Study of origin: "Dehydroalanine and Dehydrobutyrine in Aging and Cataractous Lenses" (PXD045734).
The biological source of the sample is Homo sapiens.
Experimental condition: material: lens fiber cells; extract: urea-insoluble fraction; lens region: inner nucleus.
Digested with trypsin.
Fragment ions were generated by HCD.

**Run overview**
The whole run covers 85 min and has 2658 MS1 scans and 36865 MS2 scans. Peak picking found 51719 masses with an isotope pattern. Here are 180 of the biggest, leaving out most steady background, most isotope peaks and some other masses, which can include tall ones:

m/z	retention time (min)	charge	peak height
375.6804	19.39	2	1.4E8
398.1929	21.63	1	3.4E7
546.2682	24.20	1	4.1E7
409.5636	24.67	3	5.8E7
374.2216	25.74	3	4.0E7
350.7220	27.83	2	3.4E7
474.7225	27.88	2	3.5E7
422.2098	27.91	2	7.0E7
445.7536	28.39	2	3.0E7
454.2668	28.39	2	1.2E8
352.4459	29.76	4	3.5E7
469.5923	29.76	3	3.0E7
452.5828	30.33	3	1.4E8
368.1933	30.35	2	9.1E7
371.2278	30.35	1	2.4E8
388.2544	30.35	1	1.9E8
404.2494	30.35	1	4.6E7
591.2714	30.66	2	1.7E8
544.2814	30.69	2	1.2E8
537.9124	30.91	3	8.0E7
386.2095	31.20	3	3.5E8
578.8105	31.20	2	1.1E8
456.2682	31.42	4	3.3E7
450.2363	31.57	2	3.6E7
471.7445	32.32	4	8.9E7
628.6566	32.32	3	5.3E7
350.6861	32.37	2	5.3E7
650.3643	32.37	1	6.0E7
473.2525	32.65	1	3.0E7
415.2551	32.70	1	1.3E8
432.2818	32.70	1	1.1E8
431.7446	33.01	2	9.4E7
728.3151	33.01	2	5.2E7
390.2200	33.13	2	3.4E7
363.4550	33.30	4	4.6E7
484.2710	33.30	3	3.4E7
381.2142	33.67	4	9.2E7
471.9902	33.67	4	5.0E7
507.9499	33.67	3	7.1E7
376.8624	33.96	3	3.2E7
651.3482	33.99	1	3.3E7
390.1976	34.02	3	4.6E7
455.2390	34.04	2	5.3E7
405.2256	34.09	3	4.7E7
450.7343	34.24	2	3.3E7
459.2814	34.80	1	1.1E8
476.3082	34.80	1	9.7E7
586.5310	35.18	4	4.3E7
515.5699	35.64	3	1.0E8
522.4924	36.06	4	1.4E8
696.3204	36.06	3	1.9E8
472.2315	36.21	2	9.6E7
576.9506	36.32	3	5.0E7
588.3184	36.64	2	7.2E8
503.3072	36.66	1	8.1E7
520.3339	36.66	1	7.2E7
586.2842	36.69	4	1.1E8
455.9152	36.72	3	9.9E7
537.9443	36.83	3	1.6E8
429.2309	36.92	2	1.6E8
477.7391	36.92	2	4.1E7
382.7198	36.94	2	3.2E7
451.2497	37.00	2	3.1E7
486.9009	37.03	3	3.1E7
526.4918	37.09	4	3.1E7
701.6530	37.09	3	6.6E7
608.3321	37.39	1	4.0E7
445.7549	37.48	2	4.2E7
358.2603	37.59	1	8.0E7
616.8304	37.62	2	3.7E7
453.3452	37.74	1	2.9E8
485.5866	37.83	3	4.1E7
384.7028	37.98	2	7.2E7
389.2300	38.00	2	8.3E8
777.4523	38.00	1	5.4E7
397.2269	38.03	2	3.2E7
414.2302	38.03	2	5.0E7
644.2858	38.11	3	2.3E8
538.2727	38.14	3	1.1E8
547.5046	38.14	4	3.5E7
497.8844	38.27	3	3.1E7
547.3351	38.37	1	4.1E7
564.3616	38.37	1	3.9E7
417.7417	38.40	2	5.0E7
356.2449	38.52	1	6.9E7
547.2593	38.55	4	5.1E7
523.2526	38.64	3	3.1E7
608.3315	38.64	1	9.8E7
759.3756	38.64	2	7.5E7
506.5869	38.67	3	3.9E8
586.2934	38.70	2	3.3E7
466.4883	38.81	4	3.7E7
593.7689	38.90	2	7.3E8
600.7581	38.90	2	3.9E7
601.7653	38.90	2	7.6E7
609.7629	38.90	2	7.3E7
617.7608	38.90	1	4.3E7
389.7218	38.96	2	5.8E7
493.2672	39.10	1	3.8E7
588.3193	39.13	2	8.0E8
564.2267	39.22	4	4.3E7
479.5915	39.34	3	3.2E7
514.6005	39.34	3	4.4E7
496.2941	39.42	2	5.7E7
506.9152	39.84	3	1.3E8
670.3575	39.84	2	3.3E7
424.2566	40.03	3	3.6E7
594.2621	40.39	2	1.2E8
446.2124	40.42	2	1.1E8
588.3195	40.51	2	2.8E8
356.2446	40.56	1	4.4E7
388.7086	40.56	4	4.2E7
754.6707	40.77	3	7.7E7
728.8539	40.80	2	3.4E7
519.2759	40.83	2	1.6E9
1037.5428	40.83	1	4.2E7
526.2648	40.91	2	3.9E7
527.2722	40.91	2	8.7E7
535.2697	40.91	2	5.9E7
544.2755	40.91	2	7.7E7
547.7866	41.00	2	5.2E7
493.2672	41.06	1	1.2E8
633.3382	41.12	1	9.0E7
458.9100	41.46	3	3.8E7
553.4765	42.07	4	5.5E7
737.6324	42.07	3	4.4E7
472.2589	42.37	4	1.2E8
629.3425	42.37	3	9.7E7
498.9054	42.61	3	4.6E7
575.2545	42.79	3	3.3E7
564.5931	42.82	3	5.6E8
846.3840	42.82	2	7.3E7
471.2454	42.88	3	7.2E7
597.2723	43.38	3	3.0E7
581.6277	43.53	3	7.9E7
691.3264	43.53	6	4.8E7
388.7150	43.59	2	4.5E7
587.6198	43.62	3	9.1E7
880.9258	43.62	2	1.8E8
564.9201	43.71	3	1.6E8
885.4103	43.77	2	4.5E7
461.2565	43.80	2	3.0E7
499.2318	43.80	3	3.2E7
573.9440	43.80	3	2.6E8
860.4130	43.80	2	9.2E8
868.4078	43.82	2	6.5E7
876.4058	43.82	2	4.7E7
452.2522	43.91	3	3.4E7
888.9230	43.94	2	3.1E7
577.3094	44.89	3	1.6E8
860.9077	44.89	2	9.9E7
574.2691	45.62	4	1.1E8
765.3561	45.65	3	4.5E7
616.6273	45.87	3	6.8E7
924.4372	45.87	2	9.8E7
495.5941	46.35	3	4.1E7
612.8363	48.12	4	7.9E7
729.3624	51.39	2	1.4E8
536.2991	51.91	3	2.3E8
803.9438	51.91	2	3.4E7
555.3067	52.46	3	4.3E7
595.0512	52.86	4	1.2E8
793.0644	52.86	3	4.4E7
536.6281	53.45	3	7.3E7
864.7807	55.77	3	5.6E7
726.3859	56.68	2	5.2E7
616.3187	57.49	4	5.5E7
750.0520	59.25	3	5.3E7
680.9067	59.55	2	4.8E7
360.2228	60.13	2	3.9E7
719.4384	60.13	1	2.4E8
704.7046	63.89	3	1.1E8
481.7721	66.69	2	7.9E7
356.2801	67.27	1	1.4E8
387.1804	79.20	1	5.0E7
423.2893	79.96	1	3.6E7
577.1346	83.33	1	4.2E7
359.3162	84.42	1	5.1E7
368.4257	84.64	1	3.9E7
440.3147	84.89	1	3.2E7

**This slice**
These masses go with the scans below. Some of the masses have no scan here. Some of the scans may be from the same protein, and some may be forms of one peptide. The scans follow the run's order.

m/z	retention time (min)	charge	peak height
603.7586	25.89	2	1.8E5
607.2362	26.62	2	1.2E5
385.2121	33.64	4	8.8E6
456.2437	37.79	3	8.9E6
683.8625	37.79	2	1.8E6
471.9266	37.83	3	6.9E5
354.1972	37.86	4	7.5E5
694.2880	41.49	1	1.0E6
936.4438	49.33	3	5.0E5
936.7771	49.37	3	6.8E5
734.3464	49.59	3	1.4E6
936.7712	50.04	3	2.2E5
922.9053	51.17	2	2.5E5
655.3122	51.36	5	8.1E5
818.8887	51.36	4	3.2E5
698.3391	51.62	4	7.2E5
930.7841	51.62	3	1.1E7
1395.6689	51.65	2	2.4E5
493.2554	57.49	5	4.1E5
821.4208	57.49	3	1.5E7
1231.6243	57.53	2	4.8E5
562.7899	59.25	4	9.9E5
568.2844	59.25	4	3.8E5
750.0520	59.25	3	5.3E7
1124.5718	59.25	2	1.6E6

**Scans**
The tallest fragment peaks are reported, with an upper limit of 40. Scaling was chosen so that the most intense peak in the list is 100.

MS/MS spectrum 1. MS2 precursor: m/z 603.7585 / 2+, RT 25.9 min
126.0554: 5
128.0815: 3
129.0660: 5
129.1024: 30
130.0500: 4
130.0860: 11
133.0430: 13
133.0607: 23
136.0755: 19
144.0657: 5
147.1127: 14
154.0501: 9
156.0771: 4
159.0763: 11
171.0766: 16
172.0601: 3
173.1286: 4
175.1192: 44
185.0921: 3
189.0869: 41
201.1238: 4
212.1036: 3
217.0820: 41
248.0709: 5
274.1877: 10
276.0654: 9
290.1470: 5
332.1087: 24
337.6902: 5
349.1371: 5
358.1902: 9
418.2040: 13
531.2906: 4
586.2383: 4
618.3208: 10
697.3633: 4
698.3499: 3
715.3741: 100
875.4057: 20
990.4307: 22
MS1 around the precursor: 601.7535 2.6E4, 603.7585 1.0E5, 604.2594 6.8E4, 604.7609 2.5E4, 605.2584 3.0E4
Possible identities:
* SEDC(+57.02)PSIQDR (99%)
Ion assignments: [(133.0430, "Imm-C(cam)"), (173.1286, "int(SI-CO)"), (175.1192, "y1"), (185.0921, "int(PS)"), (189.0869, "a2"), (201.1238, "int(SI)"), (217.0820, "b2"), (248.0709, "int(DC(+57.02)-CO)"), (276.0654, "int(DC(+57.02))"), (290.1470, "y2"), (332.1087, "b3"), (358.1902, "y6 2+"), (418.2040, "y3"), (531.2906, "y4"), (618.3208, "y5"), (697.3633, "y6-H2O"), (698.3499, "y6-NH3"), (715.3741, "y6"), (875.4057, "y7"), (990.4307, "y8")]

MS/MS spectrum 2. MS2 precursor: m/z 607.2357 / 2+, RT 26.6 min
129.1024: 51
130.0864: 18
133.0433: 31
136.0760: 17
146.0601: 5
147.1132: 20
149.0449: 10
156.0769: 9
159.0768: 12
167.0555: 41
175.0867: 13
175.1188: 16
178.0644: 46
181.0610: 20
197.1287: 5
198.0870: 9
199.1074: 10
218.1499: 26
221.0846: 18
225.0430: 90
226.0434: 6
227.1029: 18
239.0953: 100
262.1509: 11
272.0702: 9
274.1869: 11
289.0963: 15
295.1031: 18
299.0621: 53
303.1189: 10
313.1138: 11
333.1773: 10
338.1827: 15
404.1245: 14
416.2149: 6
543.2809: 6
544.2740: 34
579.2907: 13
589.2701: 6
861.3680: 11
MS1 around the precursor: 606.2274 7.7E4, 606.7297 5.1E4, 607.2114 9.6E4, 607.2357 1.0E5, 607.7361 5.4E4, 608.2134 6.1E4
Possible identities:
* C(+57.02)QDW(+31.99)GAMDAK (65%)
* C(+57.02)QDWGAM(+31.99)DAK (20%)
Ion assignments (top candidate): [(129.1024, "y1-H2O"), (130.0864, "y1-NH3"), (133.0433, "a1"), (147.1132, "y1"), (218.1499, "y2"), (272.0702, "b2-NH3"), (289.0963, "b2"), (333.1773, "y3"), (404.1245, "b3")]

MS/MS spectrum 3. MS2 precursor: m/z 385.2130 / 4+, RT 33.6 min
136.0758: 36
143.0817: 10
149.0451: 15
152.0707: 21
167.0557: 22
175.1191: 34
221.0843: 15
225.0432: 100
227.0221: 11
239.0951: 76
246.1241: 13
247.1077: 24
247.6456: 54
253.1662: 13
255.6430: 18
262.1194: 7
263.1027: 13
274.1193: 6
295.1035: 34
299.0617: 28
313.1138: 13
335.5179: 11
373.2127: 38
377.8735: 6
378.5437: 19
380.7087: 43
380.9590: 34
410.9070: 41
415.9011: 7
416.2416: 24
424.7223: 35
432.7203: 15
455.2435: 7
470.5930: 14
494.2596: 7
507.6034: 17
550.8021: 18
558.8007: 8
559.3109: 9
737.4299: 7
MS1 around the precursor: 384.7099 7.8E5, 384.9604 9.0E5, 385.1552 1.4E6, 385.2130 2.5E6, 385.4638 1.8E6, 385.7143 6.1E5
Possible identities: none found

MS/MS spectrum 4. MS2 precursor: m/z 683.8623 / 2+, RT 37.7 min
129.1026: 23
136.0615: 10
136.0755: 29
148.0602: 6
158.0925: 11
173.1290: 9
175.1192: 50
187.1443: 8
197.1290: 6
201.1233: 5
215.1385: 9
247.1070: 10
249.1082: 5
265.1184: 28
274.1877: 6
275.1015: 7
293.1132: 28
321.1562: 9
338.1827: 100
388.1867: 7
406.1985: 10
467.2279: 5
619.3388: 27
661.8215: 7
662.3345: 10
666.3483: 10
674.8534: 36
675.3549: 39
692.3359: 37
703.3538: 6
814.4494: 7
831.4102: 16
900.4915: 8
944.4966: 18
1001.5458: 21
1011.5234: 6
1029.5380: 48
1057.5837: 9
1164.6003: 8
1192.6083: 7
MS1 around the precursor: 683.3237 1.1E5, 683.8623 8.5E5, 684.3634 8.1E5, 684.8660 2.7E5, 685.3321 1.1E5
Possible identities:
* Q(+0.98)YLLRPQEYR (99%)
Ion assignments: [(136.0755, "Imm-Y"), (158.0925, "y1-NH3"), (175.1192, "y1"), (265.1184, "a2"), (275.1015, "b2-H2O"), (293.1132, "b2"), (321.1562, "y2-NH3"), (338.1827, "y2"), (388.1867, "b3-H2O"), (406.1985, "b3"), (467.2279, "y3"), (619.3388, "y9 2+"), (674.8534, "precursor-H2O 2+"), (675.3549, "precursor-H2O 2+ 13C"), (692.3359, "y5"), (831.4102, "y6-NH3"), (900.4915, "b7"), (944.4966, "y7-NH3"), (1001.5458, "a8"), (1011.5234, "b8-H2O"), (1029.5380, "b8"), (1057.5837, "y8-NH3"), (1164.6003, "a9"), (1192.6083, "b9")]

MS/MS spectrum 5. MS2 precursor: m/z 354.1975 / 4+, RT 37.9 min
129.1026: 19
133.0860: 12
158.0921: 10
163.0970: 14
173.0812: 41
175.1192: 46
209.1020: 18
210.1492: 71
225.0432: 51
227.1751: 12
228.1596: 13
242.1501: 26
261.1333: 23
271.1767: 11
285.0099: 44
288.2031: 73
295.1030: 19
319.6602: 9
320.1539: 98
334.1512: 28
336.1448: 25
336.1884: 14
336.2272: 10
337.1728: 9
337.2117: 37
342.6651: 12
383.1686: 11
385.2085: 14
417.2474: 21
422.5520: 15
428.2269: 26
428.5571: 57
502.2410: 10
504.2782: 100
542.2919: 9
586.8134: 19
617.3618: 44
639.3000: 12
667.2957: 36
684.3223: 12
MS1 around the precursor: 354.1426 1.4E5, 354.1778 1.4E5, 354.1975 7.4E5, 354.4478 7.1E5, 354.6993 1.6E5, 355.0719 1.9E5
Possible identities:
* IQDRFHLSEIR (99%)
Ion assignments: [(158.0921, "y1-NH3"), (175.1192, "y1"), (242.1501, "b2"), (271.1767, "y2-NH3"), (288.2031, "y2"), (417.2474, "y3"), (504.2782, "y4"), (586.8134, "y9 2+"), (617.3618, "y5")]

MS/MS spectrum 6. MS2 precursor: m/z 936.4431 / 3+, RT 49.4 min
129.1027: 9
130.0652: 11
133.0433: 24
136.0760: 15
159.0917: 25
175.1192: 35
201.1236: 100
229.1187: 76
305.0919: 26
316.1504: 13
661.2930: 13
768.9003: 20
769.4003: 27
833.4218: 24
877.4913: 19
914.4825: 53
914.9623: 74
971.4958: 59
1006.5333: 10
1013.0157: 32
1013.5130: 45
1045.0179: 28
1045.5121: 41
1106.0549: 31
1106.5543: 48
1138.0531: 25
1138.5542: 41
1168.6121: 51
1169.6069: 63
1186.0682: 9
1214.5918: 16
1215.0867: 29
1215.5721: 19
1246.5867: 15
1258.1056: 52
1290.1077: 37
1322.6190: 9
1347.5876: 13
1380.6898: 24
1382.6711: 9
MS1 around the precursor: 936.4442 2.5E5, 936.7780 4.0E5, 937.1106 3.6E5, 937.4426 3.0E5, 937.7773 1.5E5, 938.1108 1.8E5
Possible identities:
* VESGC(+57.02)WM(+15.99)LYERPNYQ(+0.98)GQQYLLR (70%)
* VESGC(+57.02)WM(+15.99)LYERPN(+0.98)YQGQQYLLR (25%)
Ion assignments (top candidate): [(133.0433, "Imm-C(cam)"), (136.0760, "Imm-Y"), (159.0917, "Imm-W"), (175.1192, "y1"), (201.1236, "a2"), (229.1187, "b2"), (305.0919, "int(SGC(+57.02))"), (316.1504, "b3"), (768.9003, "y12 2+"), (769.4003, "y12 2+ 13C"), (833.4218, "y13 2+"), (877.4913, "y7"), (914.9623, "y14 2+"), (971.4958, "y15 2+"), (1006.5333, "y8"), (1013.0157, "y16-CH4SO 2+"), (1013.5130, "y16-CH4SO 2+ 13C"), (1045.0179, "y16 2+"), (1045.5121, "y16 2+ 13C"), (1106.0549, "y17-CH4SO 2+"), (1106.5543, "y17-CH4SO 2+ 13C"), (1138.0531, "y17 2+"), (1138.5542, "y17 2+ 13C"), (1169.6069, "y9"), (1246.5867, "y19 2+"), (1290.1077, "y20 2+"), (1380.6898, "y11")]

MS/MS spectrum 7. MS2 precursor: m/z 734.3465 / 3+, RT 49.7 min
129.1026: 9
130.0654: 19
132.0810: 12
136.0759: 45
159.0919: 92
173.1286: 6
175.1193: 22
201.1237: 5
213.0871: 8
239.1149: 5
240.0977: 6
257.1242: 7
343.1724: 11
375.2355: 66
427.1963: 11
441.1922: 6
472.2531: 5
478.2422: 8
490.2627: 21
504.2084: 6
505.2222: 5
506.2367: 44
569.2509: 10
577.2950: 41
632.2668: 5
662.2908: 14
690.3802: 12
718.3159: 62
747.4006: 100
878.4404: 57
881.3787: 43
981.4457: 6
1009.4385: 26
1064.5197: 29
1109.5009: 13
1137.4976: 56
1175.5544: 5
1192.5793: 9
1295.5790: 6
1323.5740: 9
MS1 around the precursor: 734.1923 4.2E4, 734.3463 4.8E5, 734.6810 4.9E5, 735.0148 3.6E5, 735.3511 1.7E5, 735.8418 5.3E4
Possible identities:
* RGEYPDYQQWMGLSDSIR (99%)
Ion assignments: [(136.0759, "Imm-Y"), (159.0919, "Imm-W"), (173.1286, "int(LS-CO)"), (175.1193, "y1"), (201.1237, "int(LS)"), (213.0871, "int(PD)"), (257.1242, "int(QQ)"), (343.1724, "b3"), (375.2355, "y3"), (441.1922, "b7 2+"), (472.2531, "y4-H2O"), (478.2422, "a4"), (490.2627, "y4"), (504.2084, "int(PDYQ)"), (505.2222, "b8 2+"), (506.2367, "b4"), (569.2509, "b9 2+"), (577.2950, "y5"), (632.2668, "int(PDYQQ)"), (662.2908, "b10 2+"), (690.3802, "y6"), (718.3159, "b6"), (747.4006, "y7"), (878.4404, "y8"), (881.3787, "b7"), (981.4457, "a8"), (1009.4385, "b8"), (1064.5197, "y9"), (1109.5009, "a9"), (1137.4976, "b9"), (1175.5544, "y10-NH3"), (1192.5793, "y10"), (1295.5790, "a10"), (1323.5740, "b10")]

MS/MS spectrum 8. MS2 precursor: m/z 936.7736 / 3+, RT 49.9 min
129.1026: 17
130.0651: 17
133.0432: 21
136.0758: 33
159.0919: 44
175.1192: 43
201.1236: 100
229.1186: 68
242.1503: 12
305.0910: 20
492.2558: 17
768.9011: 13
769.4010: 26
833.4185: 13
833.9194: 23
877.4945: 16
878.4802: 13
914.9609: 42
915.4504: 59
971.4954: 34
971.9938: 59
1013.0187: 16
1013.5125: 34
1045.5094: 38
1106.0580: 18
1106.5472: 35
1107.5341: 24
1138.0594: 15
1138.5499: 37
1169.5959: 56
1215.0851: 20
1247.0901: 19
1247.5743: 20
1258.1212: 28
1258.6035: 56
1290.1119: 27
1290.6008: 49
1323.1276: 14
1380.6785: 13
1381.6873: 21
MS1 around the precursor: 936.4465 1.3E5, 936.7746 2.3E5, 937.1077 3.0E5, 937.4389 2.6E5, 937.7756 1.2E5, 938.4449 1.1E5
Possible identities:
* VESGC(+57.02)WM(+15.99)LYERPN(+0.98)YQ(+0.98)GQQYLLR (40%)
* VESGC(+57.02)WM(+15.99)LYERPN(+0.98)YQGQ(+0.98)QYLLR (30%)
* VESGC(+57.02)WM(+15.99)LYERPN(+0.98)YQGQQ(+0.98)YLLR (30%)
Ion assignments (top candidate): [(133.0432, "Imm-C(cam)"), (136.0758, "Imm-Y"), (159.0919, "Imm-W"), (175.1192, "y1"), (201.1236, "a2"), (229.1186, "b2"), (305.0910, "int(SGC(+57.02))"), (769.4010, "y12 2+"), (833.9194, "y13 2+"), (877.4945, "y7"), (915.4504, "y14 2+"), (971.9938, "y15 2+"), (1013.5125, "y16-CH4SO 2+"), (1045.5094, "y16 2+"), (1106.5472, "y17-CH4SO 2+"), (1138.5499, "y17 2+"), (1169.5959, "y9"), (1215.0851, "y19-CH4SO 2+"), (1247.0901, "y19 2+"), (1258.6035, "y20-CH4SO 2+"), (1290.6008, "y20 2+"), (1381.6873, "y11")]

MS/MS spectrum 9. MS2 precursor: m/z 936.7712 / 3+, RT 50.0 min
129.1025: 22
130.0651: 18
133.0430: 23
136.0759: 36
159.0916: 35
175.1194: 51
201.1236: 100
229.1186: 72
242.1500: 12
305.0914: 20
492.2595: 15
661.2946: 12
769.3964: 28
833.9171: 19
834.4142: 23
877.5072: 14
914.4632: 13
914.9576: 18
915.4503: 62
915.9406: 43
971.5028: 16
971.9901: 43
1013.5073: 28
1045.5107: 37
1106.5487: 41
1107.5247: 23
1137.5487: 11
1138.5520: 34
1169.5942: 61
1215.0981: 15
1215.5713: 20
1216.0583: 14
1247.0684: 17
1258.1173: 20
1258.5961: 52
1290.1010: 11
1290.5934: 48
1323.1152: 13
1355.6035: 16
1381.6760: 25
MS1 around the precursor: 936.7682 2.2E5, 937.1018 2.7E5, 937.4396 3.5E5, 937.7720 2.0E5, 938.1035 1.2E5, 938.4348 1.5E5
Possible identities:
* VESGC(+57.02)WM(+15.99)LYERPN(+0.98)YQ(+0.98)GQQYLLR (85%)
* VESGC(+57.02)WM(+15.99)LYERPN(+0.98)YQGQ(+0.98)QYLLR (5%)
* VESGC(+57.02)WM(+15.99)LYERPN(+0.98)YQGQQ(+0.98)YLLR (5%)
Ion assignments (top candidate): [(133.0430, "Imm-C(cam)"), (136.0759, "Imm-Y"), (159.0916, "Imm-W"), (175.1194, "y1"), (201.1236, "a2"), (229.1186, "b2"), (305.0914, "int(SGC(+57.02))"), (769.3964, "y12 2+"), (833.9171, "y13 2+"), (834.4142, "y13 2+ 13C"), (915.4503, "y14 2+"), (971.9901, "y15 2+"), (1013.5073, "y16-CH4SO 2+"), (1045.5107, "y16 2+"), (1106.5487, "y17-CH4SO 2+"), (1138.5520, "y17 2+"), (1169.5942, "y9"), (1247.0684, "y19 2+"), (1258.5961, "y20-CH4SO 2+"), (1290.5934, "y20 2+"), (1381.6760, "y11")]

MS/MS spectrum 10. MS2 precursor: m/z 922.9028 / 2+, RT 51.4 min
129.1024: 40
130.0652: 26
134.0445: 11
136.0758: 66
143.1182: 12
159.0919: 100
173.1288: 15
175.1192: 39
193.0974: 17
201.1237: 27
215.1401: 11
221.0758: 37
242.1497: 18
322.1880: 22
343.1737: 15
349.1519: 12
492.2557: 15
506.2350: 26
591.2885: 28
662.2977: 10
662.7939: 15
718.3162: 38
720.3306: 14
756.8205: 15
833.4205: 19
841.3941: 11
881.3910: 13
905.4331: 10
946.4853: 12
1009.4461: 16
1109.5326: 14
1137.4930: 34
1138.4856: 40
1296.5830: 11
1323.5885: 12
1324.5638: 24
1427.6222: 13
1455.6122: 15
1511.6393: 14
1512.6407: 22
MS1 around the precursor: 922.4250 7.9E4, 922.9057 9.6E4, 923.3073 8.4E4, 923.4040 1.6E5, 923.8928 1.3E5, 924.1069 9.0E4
Relative to scan 7, the neutral mass is about 356.23 Da lighter. The peaks in common include scan 7's b3, b4, b6, b7, b8, b9, b10 and b10 2+. Moved by the same mass: that scan's y5 to 221.0758 (y2 here).
Possible identities:
* RGEYPDYQQWMGLSD (99%)
Ion assignments: [(134.0445, "y1"), (136.0758, "Imm-Y"), (159.0919, "Imm-W"), (173.1288, "int(LS-CO)"), (201.1237, "int(LS)"), (221.0758, "y2"), (343.1737, "b3"), (506.2350, "b4"), (662.2977, "b10 2+"), (662.7939, "b10 2+ 13C"), (718.3162, "b6"), (881.3910, "b7"), (1009.4461, "b8"), (1137.4930, "b9"), (1323.5885, "b10"), (1511.6393, "b12"), (1512.6407, "b12 13C")]

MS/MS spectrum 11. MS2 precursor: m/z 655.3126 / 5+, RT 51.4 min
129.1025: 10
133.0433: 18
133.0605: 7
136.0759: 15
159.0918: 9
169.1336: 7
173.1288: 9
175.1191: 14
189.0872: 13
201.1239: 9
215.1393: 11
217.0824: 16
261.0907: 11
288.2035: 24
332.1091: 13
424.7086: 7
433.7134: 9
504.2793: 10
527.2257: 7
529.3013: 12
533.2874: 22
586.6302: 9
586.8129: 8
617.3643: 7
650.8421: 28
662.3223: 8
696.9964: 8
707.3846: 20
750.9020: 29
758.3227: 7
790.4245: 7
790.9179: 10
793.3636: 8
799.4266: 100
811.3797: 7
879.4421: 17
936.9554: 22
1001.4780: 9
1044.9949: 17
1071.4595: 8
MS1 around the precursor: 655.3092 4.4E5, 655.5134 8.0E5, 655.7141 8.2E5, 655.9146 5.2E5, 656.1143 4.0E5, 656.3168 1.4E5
Compared with scan 5, this peptide measures about 1858.77 Da heavier. The peaks in common include that scan's y1, y2, y4, y5 and y9 2+.
Possible identities:
* EDHKGLMMELSEDC(+57.02)PSIQDRFHLSEIR (99%)
Ion assignments: [(133.0433, "Imm-C(cam)"), (173.1288, "int(LS-CO)"), (175.1191, "y1"), (201.1239, "int(LS)"), (217.0824, "a2"), (261.0907, "int(ME)"), (288.2035, "y2"), (332.1091, "int(SED)"), (504.2793, "y4"), (527.2257, "b9-H2O 2+"), (529.3013, "y8 2+"), (533.2874, "y13 3+"), (586.6302, "y14 3+"), (586.8129, "y9 2+"), (617.3643, "y5"), (650.8421, "y10 2+"), (662.3223, "b6-H2O"), (696.9964, "y17 3+"), (707.3846, "y11 2+"), (750.9020, "y12 2+"), (758.3227, "b13 2+"), (790.4245, "y13-H2O 2+"), (790.9179, "y13-NH3 2+"), (793.3636, "b7-H2O"), (799.4266, "y13 2+"), (811.3797, "b7"), (879.4421, "y14 2+"), (936.9554, "y15 2+"), (1001.4780, "y16 2+"), (1044.9949, "y17 2+"), (1071.4595, "b9")]

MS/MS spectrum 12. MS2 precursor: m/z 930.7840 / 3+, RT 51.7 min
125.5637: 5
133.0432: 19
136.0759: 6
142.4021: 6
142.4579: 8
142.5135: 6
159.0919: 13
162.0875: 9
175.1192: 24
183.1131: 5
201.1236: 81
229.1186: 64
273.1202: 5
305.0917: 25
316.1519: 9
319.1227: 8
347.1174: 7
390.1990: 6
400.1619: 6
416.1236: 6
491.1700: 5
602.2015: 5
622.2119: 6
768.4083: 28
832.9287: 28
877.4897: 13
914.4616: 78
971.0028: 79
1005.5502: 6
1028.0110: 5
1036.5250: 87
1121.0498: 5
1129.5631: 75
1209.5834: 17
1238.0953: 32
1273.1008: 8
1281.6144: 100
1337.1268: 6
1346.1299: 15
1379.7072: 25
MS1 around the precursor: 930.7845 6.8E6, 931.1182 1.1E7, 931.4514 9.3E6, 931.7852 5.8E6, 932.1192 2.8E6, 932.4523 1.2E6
Against scan 9, this peptide measures about 17.96 Da lighter. Shared peaks include scan 9's b2 and y1. Moved by the same mass, divided by the ion's charge: scan 9's y16 2+ to 1036.5250, y17 2+ to 1129.5631, y19 2+ to 1238.0953, y20 2+ to 1281.6144.
Possible identities:
* VESGC(+57.02)WMLYERPNYQGQQYLLR (99%)
Ion assignments: [(133.0432, "Imm-C(cam)"), (136.0759, "Imm-Y"), (159.0919, "Imm-W"), (175.1192, "y1"), (201.1236, "a2"), (229.1186, "b2"), (305.0917, "int(SGC(+57.02))"), (316.1519, "b3"), (319.1227, "int(C(+57.02)W-CO)"), (347.1174, "int(C(+57.02)W)"), (491.1700, "int(SGC(+57.02)W)"), (768.4083, "y12 2+"), (832.9287, "y13 2+"), (877.4897, "y7"), (914.4616, "y14 2+"), (971.0028, "y15 2+"), (1005.5502, "y8"), (1028.0110, "y16-NH3 2+"), (1036.5250, "y16 2+"), (1121.0498, "y17-NH3 2+"), (1129.5631, "y17 2+"), (1209.5834, "y18 2+"), (1238.0953, "y19 2+"), (1273.1008, "y20-NH3 2+"), (1281.6144, "y20 2+"), (1337.1268, "y21-H2O 2+"), (1346.1299, "y21 2+"), (1379.7072, "y11")]

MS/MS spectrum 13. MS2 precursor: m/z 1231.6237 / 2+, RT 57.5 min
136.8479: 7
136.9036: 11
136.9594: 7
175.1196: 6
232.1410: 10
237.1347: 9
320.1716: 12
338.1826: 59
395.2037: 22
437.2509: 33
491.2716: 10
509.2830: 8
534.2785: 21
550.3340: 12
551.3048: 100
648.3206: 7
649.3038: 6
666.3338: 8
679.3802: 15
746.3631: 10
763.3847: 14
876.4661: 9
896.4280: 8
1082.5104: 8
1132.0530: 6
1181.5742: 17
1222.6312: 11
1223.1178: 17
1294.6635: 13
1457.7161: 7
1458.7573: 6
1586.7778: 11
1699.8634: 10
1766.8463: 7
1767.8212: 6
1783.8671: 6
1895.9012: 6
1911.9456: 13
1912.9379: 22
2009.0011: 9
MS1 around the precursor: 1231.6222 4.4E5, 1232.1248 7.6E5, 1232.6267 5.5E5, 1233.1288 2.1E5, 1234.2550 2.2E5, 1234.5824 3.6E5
Possible identities:
* SLHVLEGC(+57.02)WVLYELPN(+0.98)YRGR (99%)
Ion assignments: [(175.1196, "y1"), (232.1410, "y2"), (237.1347, "int(HV)"), (320.1716, "b3-H2O"), (338.1826, "b3"), (437.2509, "b4"), (534.2785, "y4-NH3"), (550.3340, "b5"), (551.3048, "y4"), (649.3038, "y5-NH3"), (666.3338, "y5"), (679.3802, "b6"), (746.3631, "y6-NH3"), (763.3847, "y6"), (876.4661, "y7"), (896.4280, "b8"), (1082.5104, "b9"), (1181.5742, "b10"), (1222.6312, "precursor-H2O 2+"), (1223.1178, "precursor-NH3 2+"), (1294.6635, "b11"), (1457.7161, "b12"), (1586.7778, "b13"), (1699.8634, "b14"), (1766.8463, "y14-NH3"), (1783.8671, "y14"), (1895.9012, "y15-NH3"), (1911.9456, "b16"), (1912.9379, "b16 13C")]

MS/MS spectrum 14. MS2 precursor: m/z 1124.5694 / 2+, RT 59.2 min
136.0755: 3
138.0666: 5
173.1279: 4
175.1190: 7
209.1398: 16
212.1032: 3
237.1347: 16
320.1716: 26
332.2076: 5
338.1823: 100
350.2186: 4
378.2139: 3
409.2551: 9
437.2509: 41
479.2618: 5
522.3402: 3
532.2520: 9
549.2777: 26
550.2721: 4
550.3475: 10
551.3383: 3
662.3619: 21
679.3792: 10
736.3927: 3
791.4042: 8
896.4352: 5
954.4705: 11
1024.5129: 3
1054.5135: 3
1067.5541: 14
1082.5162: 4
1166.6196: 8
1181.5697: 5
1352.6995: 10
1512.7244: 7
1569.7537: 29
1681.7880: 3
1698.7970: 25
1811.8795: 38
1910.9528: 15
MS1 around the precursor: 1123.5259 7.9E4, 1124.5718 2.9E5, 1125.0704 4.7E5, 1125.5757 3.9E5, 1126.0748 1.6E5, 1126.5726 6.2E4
Relative to scan 13, this peptide measures about 214.11 Da lighter. The peaks in common include scan 13's b3, b4, b6, b8, b9, b10 and y1. Moved by the same mass: scan 13's y6 to 549.2777 (y4 here), y7 to 662.3619 (y5 here), y14 to 1569.7537 (y12 here).
Possible identities:
* SLHVLEGC(+57.02)WVLYELPNYR (99%)
Ion assignments: [(136.0755, "Imm-Y"), (173.1279, "a2"), (175.1190, "y1"), (209.1398, "int(HV-CO)"), (212.1032, "int(PN)"), (237.1347, "int(HV)"), (320.1716, "b3-H2O"), (338.1823, "b3"), (350.2186, "int(LHV)"), (409.2551, "a4"), (437.2509, "b4"), (479.2618, "int(HVLE)"), (532.2520, "y4-NH3"), (549.2777, "y4"), (662.3619, "y5"), (679.3792, "b6"), (736.3927, "b7"), (791.4042, "y6"), (896.4352, "b8"), (954.4705, "y7"), (1024.5129, "y16 2+"), (1054.5135, "a9"), (1067.5541, "y8"), (1082.5162, "b9"), (1166.6196, "y9"), (1181.5697, "b10"), (1352.6995, "y10"), (1512.7244, "y11"), (1569.7537, "y12"), (1698.7970, "y13"), (1811.8795, "y14"), (1910.9528, "b16")]

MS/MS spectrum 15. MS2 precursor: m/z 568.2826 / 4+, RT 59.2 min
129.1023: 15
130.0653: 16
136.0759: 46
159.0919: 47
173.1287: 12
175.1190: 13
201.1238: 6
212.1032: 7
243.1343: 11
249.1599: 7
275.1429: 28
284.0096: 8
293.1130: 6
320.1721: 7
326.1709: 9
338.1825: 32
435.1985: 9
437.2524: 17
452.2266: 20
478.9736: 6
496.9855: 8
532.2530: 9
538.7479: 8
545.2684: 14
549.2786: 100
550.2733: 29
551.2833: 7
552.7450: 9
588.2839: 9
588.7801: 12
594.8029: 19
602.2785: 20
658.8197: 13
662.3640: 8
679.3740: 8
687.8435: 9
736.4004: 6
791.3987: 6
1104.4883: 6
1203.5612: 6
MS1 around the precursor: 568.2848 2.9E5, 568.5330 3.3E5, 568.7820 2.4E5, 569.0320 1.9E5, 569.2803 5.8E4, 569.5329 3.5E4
Possible identities: not identified

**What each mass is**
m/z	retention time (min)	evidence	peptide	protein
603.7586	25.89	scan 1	SEDC(+57.02)PSIQDR	CRYGC
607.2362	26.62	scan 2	C(+57.02)QDW(+31.99)GAMDAK (site uncertain)	CRYGC
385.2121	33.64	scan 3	no label	-
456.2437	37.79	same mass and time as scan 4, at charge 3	Q(+0.98)YLLRPQEYR	CRYGC
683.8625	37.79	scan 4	Q(+0.98)YLLRPQEYR	CRYGC
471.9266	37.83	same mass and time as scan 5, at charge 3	IQDRFHLSEIR	CRYGC
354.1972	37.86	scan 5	IQDRFHLSEIR	CRYGC
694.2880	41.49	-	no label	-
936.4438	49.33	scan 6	VESGC(+57.02)WM(+15.99)LYERPNYQ(+0.98)GQQYLLR (site uncertain)	CRYGC
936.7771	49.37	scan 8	VESGC(+57.02)WM(+15.99)LYERPN(+0.98)YQ(+0.98)GQQYLLR (site uncertain)	CRYGC
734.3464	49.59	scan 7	RGEYPDYQQWMGLSDSIR	CRYGC (or a close relative)
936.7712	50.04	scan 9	VESGC(+57.02)WM(+15.99)LYERPN(+0.98)YQ(+0.98)GQQYLLR (site uncertain)	CRYGC
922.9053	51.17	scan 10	RGEYPDYQQWMGLSD	CRYGC (or a close relative)
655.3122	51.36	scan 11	EDHKGLMMELSEDC(+57.02)PSIQDRFHLSEIR	CRYGC
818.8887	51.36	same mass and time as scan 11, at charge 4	EDHKGLMMELSEDC(+57.02)PSIQDRFHLSEIR	CRYGC
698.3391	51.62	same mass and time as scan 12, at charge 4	VESGC(+57.02)WMLYERPNYQGQQYLLR	CRYGC
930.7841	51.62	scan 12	VESGC(+57.02)WMLYERPNYQGQQYLLR	CRYGC
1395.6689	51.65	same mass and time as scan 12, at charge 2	VESGC(+57.02)WMLYERPNYQGQQYLLR	CRYGC
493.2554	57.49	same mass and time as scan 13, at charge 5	SLHVLEGC(+57.02)WVLYELPN(+0.98)YRGR	CRYGC
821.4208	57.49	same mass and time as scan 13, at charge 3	SLHVLEGC(+57.02)WVLYELPN(+0.98)YRGR	CRYGC
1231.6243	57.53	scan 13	SLHVLEGC(+57.02)WVLYELPN(+0.98)YRGR	CRYGC
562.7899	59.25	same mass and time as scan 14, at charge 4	SLHVLEGC(+57.02)WVLYELPNYR	CRYGC
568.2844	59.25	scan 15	no label	-
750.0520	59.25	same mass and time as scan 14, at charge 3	SLHVLEGC(+57.02)WVLYELPNYR	CRYGC
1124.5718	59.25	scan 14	SLHVLEGC(+57.02)WVLYELPNYR	CRYGC

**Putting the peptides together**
- Scans 1, 2, 4, 5, 6, 7, 8, 9, 10, 11, 12, 13 and 14: 10 peptides of Gamma-crystallin C (CRYGC, P07315). These scans cover residues 38-77, 96-152 and 154-163 of its 174 residues. 2 of the peptides could also come from a close relative.